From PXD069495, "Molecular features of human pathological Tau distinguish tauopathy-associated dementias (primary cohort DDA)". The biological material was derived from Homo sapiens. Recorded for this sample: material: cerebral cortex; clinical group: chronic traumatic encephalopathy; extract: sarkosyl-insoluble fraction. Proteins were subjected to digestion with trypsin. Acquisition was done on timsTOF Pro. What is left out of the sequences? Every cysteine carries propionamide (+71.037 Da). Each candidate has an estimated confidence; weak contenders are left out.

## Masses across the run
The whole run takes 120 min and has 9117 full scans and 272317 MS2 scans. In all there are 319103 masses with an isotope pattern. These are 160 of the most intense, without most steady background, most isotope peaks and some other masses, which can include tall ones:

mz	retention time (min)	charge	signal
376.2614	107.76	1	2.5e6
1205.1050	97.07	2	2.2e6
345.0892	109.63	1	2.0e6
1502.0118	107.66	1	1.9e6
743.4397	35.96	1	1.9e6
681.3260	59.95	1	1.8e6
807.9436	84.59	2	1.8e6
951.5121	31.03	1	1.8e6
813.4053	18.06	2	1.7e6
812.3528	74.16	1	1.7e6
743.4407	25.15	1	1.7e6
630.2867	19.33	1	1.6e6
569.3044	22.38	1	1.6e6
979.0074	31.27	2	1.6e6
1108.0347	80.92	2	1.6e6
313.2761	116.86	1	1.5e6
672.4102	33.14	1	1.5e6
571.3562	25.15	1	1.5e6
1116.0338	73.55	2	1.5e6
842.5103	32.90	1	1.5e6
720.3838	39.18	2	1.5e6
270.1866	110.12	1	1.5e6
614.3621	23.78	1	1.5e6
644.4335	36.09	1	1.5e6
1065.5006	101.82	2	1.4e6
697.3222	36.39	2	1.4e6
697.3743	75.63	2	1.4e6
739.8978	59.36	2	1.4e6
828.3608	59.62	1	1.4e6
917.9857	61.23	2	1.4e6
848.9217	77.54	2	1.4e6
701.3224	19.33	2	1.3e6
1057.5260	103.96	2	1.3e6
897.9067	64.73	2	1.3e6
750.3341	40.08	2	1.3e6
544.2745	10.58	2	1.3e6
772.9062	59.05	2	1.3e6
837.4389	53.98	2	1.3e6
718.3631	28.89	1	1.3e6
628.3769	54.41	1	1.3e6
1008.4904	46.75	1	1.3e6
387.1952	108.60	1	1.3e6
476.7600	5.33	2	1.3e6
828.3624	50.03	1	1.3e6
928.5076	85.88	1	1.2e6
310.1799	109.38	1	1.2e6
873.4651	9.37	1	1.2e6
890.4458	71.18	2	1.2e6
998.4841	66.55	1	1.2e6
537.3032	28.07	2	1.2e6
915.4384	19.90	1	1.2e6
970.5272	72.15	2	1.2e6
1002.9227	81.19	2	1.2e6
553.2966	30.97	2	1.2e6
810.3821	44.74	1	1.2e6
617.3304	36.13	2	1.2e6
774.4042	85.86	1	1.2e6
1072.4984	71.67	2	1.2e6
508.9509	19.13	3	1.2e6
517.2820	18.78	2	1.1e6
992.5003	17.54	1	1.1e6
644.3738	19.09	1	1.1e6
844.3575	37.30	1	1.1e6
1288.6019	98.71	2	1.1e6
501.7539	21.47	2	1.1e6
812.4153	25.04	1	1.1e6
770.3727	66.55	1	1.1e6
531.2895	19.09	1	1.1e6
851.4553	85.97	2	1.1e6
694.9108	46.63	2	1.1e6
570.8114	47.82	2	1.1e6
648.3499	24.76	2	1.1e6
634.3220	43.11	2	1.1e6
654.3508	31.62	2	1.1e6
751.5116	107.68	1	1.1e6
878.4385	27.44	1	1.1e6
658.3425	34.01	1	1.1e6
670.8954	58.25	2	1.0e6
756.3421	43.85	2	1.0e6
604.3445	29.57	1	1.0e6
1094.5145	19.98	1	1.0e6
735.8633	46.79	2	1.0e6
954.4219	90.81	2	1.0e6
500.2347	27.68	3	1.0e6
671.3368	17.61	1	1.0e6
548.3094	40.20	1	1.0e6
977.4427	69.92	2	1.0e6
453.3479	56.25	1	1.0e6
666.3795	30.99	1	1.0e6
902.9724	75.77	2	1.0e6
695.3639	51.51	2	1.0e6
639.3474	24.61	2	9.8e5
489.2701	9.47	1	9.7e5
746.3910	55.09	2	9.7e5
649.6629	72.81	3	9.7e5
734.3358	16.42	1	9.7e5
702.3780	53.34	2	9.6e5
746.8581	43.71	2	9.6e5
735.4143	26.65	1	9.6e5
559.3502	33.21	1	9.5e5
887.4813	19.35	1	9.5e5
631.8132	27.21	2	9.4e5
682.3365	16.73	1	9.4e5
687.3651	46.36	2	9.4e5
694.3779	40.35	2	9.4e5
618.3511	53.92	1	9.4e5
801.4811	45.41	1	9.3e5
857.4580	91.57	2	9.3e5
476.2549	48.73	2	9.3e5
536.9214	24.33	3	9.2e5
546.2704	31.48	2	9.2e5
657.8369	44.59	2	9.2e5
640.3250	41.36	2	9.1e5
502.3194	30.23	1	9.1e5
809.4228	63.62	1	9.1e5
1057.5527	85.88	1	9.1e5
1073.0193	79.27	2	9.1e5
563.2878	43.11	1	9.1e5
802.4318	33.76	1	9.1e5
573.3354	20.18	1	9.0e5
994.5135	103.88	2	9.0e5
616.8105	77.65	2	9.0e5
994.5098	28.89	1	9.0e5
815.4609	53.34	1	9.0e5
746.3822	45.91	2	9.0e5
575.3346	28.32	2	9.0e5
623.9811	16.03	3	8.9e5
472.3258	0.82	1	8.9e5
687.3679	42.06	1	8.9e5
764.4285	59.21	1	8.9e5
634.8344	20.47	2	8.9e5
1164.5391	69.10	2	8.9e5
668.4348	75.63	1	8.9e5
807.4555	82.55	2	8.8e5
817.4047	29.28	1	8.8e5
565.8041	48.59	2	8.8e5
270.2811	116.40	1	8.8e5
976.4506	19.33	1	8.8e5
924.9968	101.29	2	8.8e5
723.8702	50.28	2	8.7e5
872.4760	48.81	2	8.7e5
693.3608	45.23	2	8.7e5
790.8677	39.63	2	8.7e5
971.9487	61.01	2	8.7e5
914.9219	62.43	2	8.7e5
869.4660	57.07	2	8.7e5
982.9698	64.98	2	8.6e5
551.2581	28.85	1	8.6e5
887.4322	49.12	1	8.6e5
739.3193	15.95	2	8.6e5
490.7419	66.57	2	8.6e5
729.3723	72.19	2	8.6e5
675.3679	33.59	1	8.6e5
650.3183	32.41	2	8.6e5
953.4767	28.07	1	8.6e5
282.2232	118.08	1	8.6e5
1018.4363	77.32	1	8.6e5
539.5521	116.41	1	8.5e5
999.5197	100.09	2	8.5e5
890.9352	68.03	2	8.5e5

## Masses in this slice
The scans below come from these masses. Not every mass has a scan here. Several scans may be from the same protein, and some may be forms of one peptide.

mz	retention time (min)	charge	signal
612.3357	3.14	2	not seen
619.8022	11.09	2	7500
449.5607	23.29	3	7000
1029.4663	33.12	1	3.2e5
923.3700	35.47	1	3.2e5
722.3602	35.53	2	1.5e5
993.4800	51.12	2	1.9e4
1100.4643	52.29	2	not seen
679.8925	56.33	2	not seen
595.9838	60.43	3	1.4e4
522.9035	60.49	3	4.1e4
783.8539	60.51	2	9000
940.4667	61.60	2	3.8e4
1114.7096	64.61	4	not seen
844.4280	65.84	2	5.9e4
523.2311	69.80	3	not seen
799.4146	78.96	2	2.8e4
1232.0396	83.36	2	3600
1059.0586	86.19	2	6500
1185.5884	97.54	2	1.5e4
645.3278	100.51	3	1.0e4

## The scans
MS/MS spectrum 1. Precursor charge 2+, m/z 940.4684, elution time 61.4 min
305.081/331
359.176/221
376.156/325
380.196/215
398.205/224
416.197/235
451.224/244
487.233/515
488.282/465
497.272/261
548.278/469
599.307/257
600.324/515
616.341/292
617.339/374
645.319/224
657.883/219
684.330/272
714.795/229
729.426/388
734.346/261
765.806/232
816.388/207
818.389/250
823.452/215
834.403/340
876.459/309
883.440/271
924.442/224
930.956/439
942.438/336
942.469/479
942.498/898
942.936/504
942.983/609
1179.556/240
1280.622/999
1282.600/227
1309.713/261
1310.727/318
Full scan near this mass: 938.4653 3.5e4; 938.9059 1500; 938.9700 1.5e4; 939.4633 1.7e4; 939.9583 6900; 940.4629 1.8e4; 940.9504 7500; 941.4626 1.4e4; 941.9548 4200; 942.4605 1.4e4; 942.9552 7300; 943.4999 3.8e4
Interpretation: ALCQITDSTM[Oxidation]LQAIER
Estimated confidence: firm, 99%
Other candidates: none close
Protein: Coatomer subunit gamma-1 (COPG1, Q9Y678)
Labelled peaks: 488.282 [y4], 616.341 [y5], 729.426 [y6], 876.459 [y7], 1179.556 [y10], 1280.622 [y11], 359.176 [b3], 487.233 [b4], 600.324 [b5], 816.388 [b7], 599.307 [y5-NH3], 684.330 [b6-NH3], 416.197 [int LCQ]

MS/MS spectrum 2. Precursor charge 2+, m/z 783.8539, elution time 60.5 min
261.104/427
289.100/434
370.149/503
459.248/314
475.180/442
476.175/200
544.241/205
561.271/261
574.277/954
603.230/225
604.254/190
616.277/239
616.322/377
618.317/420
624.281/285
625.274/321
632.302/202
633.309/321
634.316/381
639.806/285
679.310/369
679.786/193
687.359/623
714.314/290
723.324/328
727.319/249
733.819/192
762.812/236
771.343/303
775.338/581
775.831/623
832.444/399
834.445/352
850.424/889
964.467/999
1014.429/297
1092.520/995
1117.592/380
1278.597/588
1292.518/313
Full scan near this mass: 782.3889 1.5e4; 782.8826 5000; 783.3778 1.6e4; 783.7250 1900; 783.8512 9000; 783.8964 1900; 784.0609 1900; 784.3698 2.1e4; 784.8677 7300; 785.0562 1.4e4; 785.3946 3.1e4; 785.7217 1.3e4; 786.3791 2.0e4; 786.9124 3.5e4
Interpretation: NCWQNYLDFHR
Estimated confidence: firm, 99%
Other candidates: none close
Protein: Cytochrome c oxidase subunit 6B1 (COX6B1, P14854)
Labelled peaks: 459.248 [y3], 574.277 [y4], 687.359 [y5], 850.424 [y6], 964.467 [y7], 1092.520 [y8], 1278.597 [y9], 639.806 [y9^2], 289.100 [b2], 475.180 [b3], 603.230 [b4], 261.104 [a2], 775.338 [prec-NH3^2]

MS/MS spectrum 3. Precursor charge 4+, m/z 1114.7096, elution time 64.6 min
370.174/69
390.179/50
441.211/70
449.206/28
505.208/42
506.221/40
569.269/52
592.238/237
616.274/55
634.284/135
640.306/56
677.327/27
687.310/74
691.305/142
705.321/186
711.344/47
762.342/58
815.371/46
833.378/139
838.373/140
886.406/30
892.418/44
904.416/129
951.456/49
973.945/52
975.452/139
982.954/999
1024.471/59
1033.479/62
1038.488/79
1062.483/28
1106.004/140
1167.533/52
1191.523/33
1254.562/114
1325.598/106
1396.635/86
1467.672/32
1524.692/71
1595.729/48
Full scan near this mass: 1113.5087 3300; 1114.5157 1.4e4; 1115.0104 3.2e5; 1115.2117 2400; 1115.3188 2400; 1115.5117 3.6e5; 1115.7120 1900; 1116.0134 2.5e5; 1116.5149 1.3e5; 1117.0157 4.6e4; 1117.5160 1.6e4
Interpretation: unassigned
Seems to contain ions of: YTPSGQAGAAASESLFVSNHAY/2 at m/z 1114.51, with 390.179 [y3], 449.206 [b4], 506.221 [b5], 634.284 [b6], 705.321 [b7], 762.342 [b8], 833.378 [b9], 904.416 [b10], 975.452 [b11], 1062.483 [b12], 1191.523 [b13]

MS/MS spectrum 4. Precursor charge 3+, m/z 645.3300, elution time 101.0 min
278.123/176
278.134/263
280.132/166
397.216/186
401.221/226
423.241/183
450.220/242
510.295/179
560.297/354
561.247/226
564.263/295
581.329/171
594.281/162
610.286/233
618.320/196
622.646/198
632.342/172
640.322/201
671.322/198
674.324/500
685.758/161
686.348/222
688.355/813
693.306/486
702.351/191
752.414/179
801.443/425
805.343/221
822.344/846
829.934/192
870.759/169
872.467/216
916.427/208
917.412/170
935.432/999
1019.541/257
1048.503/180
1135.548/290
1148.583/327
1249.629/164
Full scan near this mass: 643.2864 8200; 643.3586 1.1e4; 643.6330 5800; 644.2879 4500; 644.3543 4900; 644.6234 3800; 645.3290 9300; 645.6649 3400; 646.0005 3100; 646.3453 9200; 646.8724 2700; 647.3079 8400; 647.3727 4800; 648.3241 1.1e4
Interpretation: AIVDCIISIIEENSESK
Estimated confidence: firm, 99%
Other candidates: none close
Protein: Coatomer subunit gamma-1 (COPG1, Q9Y678)
Labelled peaks: 450.220 [y4], 564.263 [y5], 693.306 [y6], 822.344 [y7], 935.432 [y8], 1135.548 [y10], 686.348 [b6], 401.221 [int CII]

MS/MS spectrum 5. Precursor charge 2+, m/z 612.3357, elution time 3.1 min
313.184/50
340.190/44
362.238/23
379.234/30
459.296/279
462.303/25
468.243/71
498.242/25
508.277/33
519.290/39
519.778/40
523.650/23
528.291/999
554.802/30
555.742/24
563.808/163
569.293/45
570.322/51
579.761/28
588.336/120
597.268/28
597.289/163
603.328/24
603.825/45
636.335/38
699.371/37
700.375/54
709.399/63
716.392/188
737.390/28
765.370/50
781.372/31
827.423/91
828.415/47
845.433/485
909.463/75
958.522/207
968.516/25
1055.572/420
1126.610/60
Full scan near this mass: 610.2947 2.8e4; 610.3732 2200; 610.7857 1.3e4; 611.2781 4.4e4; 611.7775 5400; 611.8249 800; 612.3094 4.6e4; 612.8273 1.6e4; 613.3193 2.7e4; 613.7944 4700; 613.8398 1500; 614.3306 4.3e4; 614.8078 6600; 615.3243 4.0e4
Interpretation: PAPIEQEPSKK
Estimated confidence: firm, 99%
Other candidates: none close
Protein: Serine--tRNA ligase, cytoplasmic (SARS1, P49591)
Labelled peaks: 362.238 [y3], 459.296 [y4], 588.336 [y5], 716.392 [y6], 845.433 [y7], 958.522 [y8], 1055.572 [y9], 528.291 [y9^2], 1126.610 [y10], 563.808 [y10^2], 379.234 [b4], 508.277 [b5], 636.335 [b6], 765.370 [b7], 570.322 [y5-H2O], 699.371 [y6-NH3], 827.423 [y7-H2O], 828.415 [y7-NH3], 519.290 [y9-H2O^2], 519.778 [y9-NH3^2], 554.802 [y10-H2O^2], 603.328 [prec-H2O^2], 603.825 [prec-NH3^2], 313.184 [int PSK], 468.243 [int PIEQ], 597.289 [int PIEQE]

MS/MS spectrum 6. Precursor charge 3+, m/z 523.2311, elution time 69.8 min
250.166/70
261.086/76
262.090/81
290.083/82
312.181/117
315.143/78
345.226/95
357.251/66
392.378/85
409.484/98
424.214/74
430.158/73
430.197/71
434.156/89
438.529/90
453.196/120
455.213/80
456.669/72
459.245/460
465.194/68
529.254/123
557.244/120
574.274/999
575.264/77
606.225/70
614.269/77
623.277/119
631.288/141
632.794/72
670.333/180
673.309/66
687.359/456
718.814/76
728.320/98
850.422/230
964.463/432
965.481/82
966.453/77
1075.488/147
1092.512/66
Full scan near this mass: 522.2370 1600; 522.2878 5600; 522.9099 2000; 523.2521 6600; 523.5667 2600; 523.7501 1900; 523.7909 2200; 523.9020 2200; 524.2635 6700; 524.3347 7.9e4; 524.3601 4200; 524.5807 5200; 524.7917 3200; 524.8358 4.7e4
Against scan 2, this peptide measures about 0.98 Da heavier. Recurring here: scan 2's y3, y4, y5, y6, y7 and y8. Moved by the same mass: that scan's b2 to 290.083.
Interpretation: N[Deamidated]CWQNYLDFHR
Estimated confidence: firm, 98%
Other candidates: none close
Protein: Cytochrome c oxidase subunit 6B1 (COX6B1, P14854)
Labelled peaks: 312.181 [y2], 459.245 [y3], 574.274 [y4], 687.359 [y5], 850.422 [y6], 964.463 [y7], 1092.512 [y8], 290.083 [b2], 557.244 [y4-NH3], 670.333 [y5-NH3], 1075.488 [y8-NH3], 631.288 [y9-NH3^2], 262.090 [a2], 315.143 [int WQ]

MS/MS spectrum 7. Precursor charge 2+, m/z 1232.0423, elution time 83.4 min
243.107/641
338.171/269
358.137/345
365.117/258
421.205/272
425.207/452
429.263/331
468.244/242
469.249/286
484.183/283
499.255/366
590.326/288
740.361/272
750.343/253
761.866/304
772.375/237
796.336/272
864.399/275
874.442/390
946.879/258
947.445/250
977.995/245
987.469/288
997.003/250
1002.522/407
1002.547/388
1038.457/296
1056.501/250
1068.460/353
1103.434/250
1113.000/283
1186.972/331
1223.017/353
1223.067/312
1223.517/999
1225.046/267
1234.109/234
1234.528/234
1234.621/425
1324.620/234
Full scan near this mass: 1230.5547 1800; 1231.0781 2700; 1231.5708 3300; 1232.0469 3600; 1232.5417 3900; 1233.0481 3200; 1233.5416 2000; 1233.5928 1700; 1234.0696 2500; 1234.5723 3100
Interpretation: NQDATDDTELQNMNEYLSSFK
Estimated confidence: good, 90%
Other candidates: none close
Protein: Chromodomain-helicase-DNA-binding protein 5 (CHD5, Q8TDI0)
Labelled peaks: 468.244 [y4], 987.469 [y8], 243.107 [b2], 358.137 [b3], 1103.434 [b10], 1223.017 [prec-H2O^2], 1223.517 [prec-NH3^2]

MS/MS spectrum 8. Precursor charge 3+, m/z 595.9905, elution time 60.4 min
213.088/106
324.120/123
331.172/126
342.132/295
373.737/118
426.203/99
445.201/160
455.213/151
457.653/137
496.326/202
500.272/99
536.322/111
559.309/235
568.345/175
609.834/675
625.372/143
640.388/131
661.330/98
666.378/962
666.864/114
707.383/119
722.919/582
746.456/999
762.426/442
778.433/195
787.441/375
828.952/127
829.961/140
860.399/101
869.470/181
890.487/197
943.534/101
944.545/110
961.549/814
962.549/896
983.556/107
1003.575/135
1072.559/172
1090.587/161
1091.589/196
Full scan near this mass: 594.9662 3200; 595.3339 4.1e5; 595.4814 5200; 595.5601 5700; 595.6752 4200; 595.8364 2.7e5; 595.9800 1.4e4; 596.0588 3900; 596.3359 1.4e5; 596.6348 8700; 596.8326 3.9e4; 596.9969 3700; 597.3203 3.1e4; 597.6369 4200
Interpretation: [Gln->pyro-Glu]-QTELIQKDMDITLVR
Estimated confidence: good, 90%
Other candidates: none close
Protein: Centlein (CNTLN, Q9NXG0)
Labelled peaks: 1090.587 [y9], 609.834 [y10^2], 666.378 [y11^2], 722.919 [y12^2], 787.441 [y13^2], 213.088 [b2], 342.132 [b3], 455.213 [b4], 778.433 [y13-H2O^2], 828.952 [y14-H2O^2], 324.120 [b3-H2O], 1091.589 [y9 isotope]

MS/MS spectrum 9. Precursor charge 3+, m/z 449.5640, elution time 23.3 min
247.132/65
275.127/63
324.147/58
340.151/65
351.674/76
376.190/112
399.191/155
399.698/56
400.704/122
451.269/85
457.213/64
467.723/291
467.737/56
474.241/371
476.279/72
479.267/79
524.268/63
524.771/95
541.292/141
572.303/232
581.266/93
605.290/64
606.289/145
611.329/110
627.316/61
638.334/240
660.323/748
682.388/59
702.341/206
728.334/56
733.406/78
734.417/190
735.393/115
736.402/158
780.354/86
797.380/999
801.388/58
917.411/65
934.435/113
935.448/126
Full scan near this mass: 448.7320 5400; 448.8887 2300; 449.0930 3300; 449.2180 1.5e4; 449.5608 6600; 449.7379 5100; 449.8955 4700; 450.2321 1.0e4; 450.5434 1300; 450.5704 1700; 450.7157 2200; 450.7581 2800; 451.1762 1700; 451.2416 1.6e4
Interpretation: ADIIHHWNANR
Estimated confidence: firm, 99%
Other candidates: none close
Protein: Afadin (AFDN, P55196)
Labelled peaks: 474.241 [y4], 660.323 [y5], 797.380 [y6], 399.191 [y6^2], 934.435 [y7], 467.723 [y7^2], 524.268 [y8^2], 457.213 [y4-NH3], 780.354 [y6-NH3], 917.411 [y7-NH3], 572.303 [y9-NH3^2], 247.132 [int HH-CO], 275.127 [int HH], 324.147 [int HW]

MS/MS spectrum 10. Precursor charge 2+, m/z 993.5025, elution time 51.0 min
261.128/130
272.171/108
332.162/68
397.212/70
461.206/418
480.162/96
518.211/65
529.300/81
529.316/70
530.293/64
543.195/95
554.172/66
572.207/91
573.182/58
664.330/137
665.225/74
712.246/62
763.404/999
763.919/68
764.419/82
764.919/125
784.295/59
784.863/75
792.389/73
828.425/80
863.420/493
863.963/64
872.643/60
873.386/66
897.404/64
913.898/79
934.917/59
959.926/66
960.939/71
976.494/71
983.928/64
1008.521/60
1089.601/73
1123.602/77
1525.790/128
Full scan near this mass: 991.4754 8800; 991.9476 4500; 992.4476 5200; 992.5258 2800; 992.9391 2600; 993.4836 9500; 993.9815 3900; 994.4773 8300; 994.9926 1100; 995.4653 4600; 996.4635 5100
Interpretation: M[Oxidation]LAEPPQNLIAQSQSGTGK
Estimated confidence: good, 90%
Other candidates: none close
Protein: ATP-dependent RNA helicase DDX19A (DDX19A, Q9NUU7) (or a close relative)
Labelled peaks: 664.330 [y7], 792.389 [y8], 863.420 [y9], 976.494 [y10], 1089.601 [y11], 1525.790 [y15], 763.404 [y15^2], 261.128 [b2], 332.162 [b3], 461.206 [b4], 897.404 [b8], 1123.602 [b10], 397.212 [b4-CH4SO]

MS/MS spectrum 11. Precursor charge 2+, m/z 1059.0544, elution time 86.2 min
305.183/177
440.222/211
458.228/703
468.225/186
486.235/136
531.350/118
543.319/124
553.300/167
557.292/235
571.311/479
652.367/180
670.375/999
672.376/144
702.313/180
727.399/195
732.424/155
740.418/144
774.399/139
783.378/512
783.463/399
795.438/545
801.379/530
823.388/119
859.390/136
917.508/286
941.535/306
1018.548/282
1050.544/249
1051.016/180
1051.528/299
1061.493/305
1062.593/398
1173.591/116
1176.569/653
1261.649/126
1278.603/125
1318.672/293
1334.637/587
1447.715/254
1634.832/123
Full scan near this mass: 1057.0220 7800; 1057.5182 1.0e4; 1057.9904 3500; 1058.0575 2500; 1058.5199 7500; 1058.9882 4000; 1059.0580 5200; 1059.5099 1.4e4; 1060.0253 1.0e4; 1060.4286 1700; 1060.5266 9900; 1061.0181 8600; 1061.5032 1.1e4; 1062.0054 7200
Interpretation: ISEQIVIGTPGTVLDWCSK
Estimated confidence: good, 90%
Other candidates: none close
Protein: ATP-dependent RNA helicase DDX19A (DDX19A, Q9NUU7) (or a close relative)
Labelled peaks: 1176.569 [y10], 1334.637 [y12], 1447.715 [y13], 458.228 [b4], 571.311 [b5], 670.375 [b6], 783.463 [b7], 941.535 [b9], 1061.493 [y9-H2O], 440.222 [b4-H2O], 553.300 [b5-H2O], 652.367 [b6-H2O], 1050.544 [prec-NH3^2]
Probable second peptide in the scan: EIGWTDVGGWTGQGGSILGTK/2 at m/z 1060.03, with 305.183 [y3], 486.235 [b4], 531.350 [y5], 702.313 [b6], 732.424 [y8], 801.379 [b7], 917.508 [y10], 1018.548 [y11], 1261.649 [y13], 1318.672 [y14]

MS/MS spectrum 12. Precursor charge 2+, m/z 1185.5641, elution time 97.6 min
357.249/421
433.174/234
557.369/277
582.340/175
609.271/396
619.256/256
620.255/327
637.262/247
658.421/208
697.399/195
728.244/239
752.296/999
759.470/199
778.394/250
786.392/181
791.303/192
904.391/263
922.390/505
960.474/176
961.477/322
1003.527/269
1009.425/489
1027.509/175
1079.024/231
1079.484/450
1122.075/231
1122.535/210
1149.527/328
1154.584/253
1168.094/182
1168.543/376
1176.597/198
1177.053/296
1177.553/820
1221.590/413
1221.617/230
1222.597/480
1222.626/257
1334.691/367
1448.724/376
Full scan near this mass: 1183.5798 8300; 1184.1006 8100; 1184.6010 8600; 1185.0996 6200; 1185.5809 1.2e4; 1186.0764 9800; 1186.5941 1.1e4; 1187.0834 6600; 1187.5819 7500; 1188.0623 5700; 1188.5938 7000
Interpretation: TDFSWDGINLSMEDTTSILPK
Estimated confidence: firm, 99%
Other candidates: none close
Protein: Protein FAM131B (FAM131B, Q86XD5)
Labelled peaks: 357.249 [y3], 557.369 [y5], 658.421 [y6], 759.470 [y7], 1003.527 [y9], 1221.590 [y11], 1334.691 [y12], 1448.724 [y13], 960.474 [y17^2], 637.262 [b5], 752.296 [b6], 922.390 [b8], 1149.527 [b10], 433.174 [b4-H2O], 619.256 [b5-H2O], 791.303 [b7-H2O], 904.391 [b8-H2O], 609.271 [a5], 1177.053 [prec-NH3^2], 1177.553 [prec-NH3^2 isotope], 1222.597 [y11 isotope]

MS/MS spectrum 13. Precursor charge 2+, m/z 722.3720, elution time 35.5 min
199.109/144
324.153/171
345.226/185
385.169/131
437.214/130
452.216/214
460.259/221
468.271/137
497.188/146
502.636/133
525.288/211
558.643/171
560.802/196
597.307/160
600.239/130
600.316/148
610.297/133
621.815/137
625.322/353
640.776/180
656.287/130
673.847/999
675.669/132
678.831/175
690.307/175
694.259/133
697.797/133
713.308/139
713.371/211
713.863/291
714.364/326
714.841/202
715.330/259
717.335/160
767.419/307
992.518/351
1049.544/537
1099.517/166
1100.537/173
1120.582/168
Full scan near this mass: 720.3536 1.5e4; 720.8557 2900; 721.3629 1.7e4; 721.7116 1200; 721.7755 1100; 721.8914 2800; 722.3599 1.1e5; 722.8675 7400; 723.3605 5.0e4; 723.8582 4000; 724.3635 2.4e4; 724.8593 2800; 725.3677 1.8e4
Interpretation: PPEAGPQGLHDLGR
Estimated confidence: firm, 99%
Other candidates: none close
Protein: Extended synaptotagmin-2 (ESYT2, A0FGR8)
Labelled peaks: 345.226 [y3], 460.259 [y4], 597.307 [y5], 767.419 [y7], 992.518 [y9], 1049.544 [y10], 525.288 [y10^2], 1120.582 [y11], 560.802 [y11^2], 625.322 [y12^2], 673.847 [y13^2], 324.153 [b3], 452.216 [b5], 1099.517 [b11], 713.371 [prec-H2O^2], 713.863 [prec-NH3^2], 714.364 [prec-NH3^2 isotope]

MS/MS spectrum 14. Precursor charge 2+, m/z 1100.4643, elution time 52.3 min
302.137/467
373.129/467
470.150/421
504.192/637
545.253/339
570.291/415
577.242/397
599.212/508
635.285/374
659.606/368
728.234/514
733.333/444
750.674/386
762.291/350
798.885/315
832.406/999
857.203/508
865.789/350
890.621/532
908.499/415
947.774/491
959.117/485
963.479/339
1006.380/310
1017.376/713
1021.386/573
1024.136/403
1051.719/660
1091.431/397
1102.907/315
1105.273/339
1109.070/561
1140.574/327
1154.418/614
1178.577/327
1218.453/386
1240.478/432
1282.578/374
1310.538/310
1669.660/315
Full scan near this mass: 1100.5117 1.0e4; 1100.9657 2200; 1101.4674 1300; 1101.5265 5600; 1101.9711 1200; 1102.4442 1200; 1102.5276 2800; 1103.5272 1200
Interpretation: VSDVTSSGVQSFDEEEGEANN
Estimated confidence: good, 90%
Other candidates: none close
Protein: Protein FAM131B (FAM131B, Q86XD5)
Labelled peaks: 762.291 [y7], 1240.478 [y11], 302.137 [b3], 733.333 [b8], 832.406 [b9]

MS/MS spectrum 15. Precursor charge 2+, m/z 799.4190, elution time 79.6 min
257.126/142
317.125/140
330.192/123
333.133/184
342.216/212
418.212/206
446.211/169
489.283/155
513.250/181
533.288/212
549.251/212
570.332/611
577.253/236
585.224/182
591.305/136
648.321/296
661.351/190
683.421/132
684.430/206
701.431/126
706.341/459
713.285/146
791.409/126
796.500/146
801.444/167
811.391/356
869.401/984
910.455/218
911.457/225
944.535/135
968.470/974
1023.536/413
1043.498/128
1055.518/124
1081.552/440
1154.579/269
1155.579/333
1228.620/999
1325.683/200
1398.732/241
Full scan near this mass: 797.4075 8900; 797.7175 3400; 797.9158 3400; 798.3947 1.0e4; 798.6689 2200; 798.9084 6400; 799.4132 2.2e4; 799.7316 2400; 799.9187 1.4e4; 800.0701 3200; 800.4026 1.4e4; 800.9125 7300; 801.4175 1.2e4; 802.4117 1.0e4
Interpretation: AQGIFLVYDISSER
Estimated confidence: firm, 99%
Other candidates: none close
Protein: Ras-related protein Rab-15 (RAB15, P59190)
Labelled peaks: 591.305 [y5], 706.341 [y6], 869.401 [y7], 968.470 [y8], 1081.552 [y9], 1228.620 [y10], 1398.732 [y12], 257.126 [b3]

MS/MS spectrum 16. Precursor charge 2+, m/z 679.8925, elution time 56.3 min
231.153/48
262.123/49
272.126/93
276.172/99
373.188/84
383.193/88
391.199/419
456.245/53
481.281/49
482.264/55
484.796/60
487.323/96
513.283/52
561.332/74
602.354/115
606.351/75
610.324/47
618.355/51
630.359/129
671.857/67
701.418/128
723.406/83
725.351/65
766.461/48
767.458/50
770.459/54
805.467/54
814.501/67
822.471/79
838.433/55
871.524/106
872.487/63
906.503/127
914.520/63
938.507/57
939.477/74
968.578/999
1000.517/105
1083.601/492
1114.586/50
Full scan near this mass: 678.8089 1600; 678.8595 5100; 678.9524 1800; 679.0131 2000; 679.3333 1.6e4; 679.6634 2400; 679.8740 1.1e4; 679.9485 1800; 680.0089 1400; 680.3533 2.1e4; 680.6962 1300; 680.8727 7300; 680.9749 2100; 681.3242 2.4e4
Interpretation: FKDPGLVDQLVK
Estimated confidence: firm, 99%
Other candidates: none close
Protein: Serine--tRNA ligase, cytoplasmic (SARS1, P49591)
Labelled peaks: 487.323 [y4], 602.354 [y5], 701.418 [y6], 814.501 [y7], 871.524 [y8], 968.578 [y9], 484.796 [y9^2], 1083.601 [y10], 606.351 [y11^2], 276.172 [b2], 391.199 [b3], 1000.517 [b9], 373.188 [b3-H2O], 383.193 [int DPGL], 456.245 [int LVDQ], 482.264 [int PGLVD]

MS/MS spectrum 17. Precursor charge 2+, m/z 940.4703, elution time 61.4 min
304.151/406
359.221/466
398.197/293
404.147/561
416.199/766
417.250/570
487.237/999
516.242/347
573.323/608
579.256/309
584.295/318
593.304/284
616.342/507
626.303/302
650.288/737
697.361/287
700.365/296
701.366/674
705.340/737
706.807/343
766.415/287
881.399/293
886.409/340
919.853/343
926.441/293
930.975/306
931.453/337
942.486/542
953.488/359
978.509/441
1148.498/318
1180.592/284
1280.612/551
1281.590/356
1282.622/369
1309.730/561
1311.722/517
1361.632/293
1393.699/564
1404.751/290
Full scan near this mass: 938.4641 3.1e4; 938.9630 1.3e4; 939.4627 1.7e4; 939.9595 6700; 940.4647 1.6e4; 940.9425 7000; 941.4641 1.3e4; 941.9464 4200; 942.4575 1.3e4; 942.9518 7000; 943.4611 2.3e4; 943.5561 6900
Same precursor as scan 1 and at about the same time. Recurring here: that scan's b4, y5 and y11.
Interpretation: ALCQITDSTM[Oxidation]LQAIER
Estimated confidence: good, 90%
Other candidates: none close
Protein: Coatomer subunit gamma-1 (COPG1, Q9Y678)
Labelled peaks: 417.250 [y3], 616.342 [y5], 1280.612 [y11], 1393.699 [y12], 697.361 [y12^2], 487.237 [b4], 701.366 [b6], 886.409 [b8-NH3], 931.453 [prec-H2O^2], 416.199 [int LCQ]

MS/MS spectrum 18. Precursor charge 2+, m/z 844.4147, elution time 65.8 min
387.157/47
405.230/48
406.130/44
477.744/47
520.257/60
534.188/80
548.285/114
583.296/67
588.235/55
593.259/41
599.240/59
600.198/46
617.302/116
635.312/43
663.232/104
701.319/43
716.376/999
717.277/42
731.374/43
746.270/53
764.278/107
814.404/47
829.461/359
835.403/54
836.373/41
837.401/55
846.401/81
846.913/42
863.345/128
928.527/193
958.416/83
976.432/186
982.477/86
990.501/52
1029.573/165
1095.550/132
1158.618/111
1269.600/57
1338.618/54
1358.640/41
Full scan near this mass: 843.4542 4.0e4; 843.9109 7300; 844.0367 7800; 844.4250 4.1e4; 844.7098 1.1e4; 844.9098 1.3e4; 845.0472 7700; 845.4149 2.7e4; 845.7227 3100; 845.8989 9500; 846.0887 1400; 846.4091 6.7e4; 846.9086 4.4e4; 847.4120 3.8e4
Interpretation: AALQEGHQFLCSIEA
Estimated confidence: good, 90%
Other candidates: none close
Protein: Bis(5'-nucleosyl)-tetraphosphatase [asymmetrical] (NUDT2, P50583)
Labelled peaks: 593.259 [y5], 835.403 [b8], 982.477 [b9], 1095.550 [b10], 548.285 [b10^2], 1269.600 [b11], 635.312 [b11^2], 1338.618 [b12-H2O]

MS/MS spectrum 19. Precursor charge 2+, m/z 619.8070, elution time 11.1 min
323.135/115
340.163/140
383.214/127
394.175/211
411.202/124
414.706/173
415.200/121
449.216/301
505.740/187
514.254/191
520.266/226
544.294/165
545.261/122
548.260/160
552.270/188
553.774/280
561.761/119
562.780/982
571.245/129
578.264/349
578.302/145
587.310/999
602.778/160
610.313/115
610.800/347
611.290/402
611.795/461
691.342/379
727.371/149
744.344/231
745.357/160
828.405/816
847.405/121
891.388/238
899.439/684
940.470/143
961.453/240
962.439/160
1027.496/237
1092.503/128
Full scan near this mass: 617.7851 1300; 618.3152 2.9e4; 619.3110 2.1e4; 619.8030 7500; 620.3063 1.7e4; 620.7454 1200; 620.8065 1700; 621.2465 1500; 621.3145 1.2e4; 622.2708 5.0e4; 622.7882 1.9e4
Interpretation: NPQAHIEGNMK
Estimated confidence: firm, 99%
Other candidates: none close
Protein: GDP-mannose 4,6 dehydratase (GMDS, O60547)
Labelled peaks: 449.216 [y4], 578.264 [y5], 691.342 [y6], 828.405 [y7], 414.706 [y7^2], 899.439 [y8], 1027.496 [y9], 514.254 [y9^2], 562.780 [y10^2], 340.163 [b3], 411.202 [b4], 548.260 [b5], 847.405 [b8], 961.453 [b9], 1092.503 [b10], 505.740 [y9-NH3^2], 553.774 [y10-H2O^2], 323.135 [b3-NH3], 394.175 [b4-NH3], 415.200 [b8-H2O^2], 520.266 [a5], 610.800 [prec-H2O^2], 611.290 [prec-NH3^2], 611.795 [prec-NH3^2 isotope]

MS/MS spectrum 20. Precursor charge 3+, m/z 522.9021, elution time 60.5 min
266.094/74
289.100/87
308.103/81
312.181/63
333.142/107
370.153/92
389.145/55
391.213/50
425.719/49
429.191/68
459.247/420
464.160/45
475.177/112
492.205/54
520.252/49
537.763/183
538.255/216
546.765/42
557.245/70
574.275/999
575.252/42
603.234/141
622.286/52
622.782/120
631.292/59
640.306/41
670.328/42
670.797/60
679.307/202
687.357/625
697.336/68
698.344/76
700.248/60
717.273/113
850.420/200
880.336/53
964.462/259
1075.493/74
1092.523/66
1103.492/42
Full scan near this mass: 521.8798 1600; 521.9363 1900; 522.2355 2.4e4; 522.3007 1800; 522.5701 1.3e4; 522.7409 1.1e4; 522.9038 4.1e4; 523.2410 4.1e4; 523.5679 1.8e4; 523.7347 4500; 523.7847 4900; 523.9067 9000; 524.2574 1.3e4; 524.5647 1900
The same neutral mass as scan 2, in a different charge state and at about the same time. The peaks in common include scan 2's b3, b4, y3, y4, y5, y6, y7 and y8.
Interpretation: NCWQNYLDFHR
Estimated confidence: firm, 99%
Other candidates: none close
Protein: Cytochrome c oxidase subunit 6B1 (COX6B1, P14854)
Labelled peaks: 312.181 [y2], 459.247 [y3], 574.275 [y4], 687.357 [y5], 850.420 [y6], 425.719 [y6^2], 964.462 [y7], 1092.523 [y8], 546.765 [y8^2], 289.100 [b2], 475.177 [b3], 603.234 [b4], 717.273 [b5], 880.336 [b6], 557.245 [y4-NH3], 670.328 [y5-NH3], 1075.493 [y8-NH3], 537.763 [y8-H2O^2], 538.255 [y8-NH3^2], 631.292 [y9-NH3^2], 700.248 [b5-NH3], 429.191 [int WQN]

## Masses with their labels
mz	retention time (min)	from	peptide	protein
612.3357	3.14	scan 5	PAPIEQEPSKK	SARS1
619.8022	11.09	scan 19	NPQAHIEGNMK	GMDS
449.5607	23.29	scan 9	ADIIHHWNANR	AFDN
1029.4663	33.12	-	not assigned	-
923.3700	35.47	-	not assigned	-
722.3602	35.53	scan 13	PPEAGPQGLHDLGR	ESYT2
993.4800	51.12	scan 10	M[Oxidation]LAEPPQNLIAQSQSGTGK	DDX19A (or a close relative)
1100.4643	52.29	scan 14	VSDVTSSGVQSFDEEEGEANN	FAM131B
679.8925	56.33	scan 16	FKDPGLVDQLVK	SARS1
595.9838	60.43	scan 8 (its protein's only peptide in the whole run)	[Gln->pyro-Glu]-QTELIQKDMDITLVR	CNTLN (rests on one peptide)
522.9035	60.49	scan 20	NCWQNYLDFHR	COX6B1
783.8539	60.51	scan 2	NCWQNYLDFHR	COX6B1
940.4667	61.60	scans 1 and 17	ALCQITDSTM[Oxidation]LQAIER	COPG1
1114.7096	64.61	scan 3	not assigned	-
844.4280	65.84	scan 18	AALQEGHQFLCSIEA	NUDT2
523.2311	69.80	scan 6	N[Deamidated]CWQNYLDFHR	COX6B1
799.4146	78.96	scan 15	AQGIFLVYDISSER	RAB15
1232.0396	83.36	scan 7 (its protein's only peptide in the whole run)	NQDATDDTELQNMNEYLSSFK	CHD5 (rests on one peptide)
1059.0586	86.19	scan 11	ISEQIVIGTPGTVLDWCSK	DDX19A (or a close relative)
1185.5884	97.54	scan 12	TDFSWDGINLSMEDTTSILPK	FAM131B
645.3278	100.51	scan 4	AIVDCIISIIEENSESK	COPG1

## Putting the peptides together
- Scans 1, 4 and 17: 2 peptides of Coatomer subunit gamma-1 (COPG1, Q9Y678). These scans cover residues 127-142 and 416-432 of its 874 residues.
- Scans 5 and 16: 2 peptides of Serine--tRNA ligase, cytoplasmic (SARS1, P49591). These scans cover residues 27-38 and 473-483 of its 514 residues.
- Scans 10 and 11: 2 peptides of ATP-dependent RNA helicase DDX19A (DDX19A, Q9NUU7). These scans cover residues 125-143 and 208-226 of its 478 residues. Each could also come from a close relative.
- Scans 12 and 14: 2 peptides of Protein FAM131B (FAM131B, Q86XD5). These scans cover residues 22-42 and 312-332 of its 332 residues.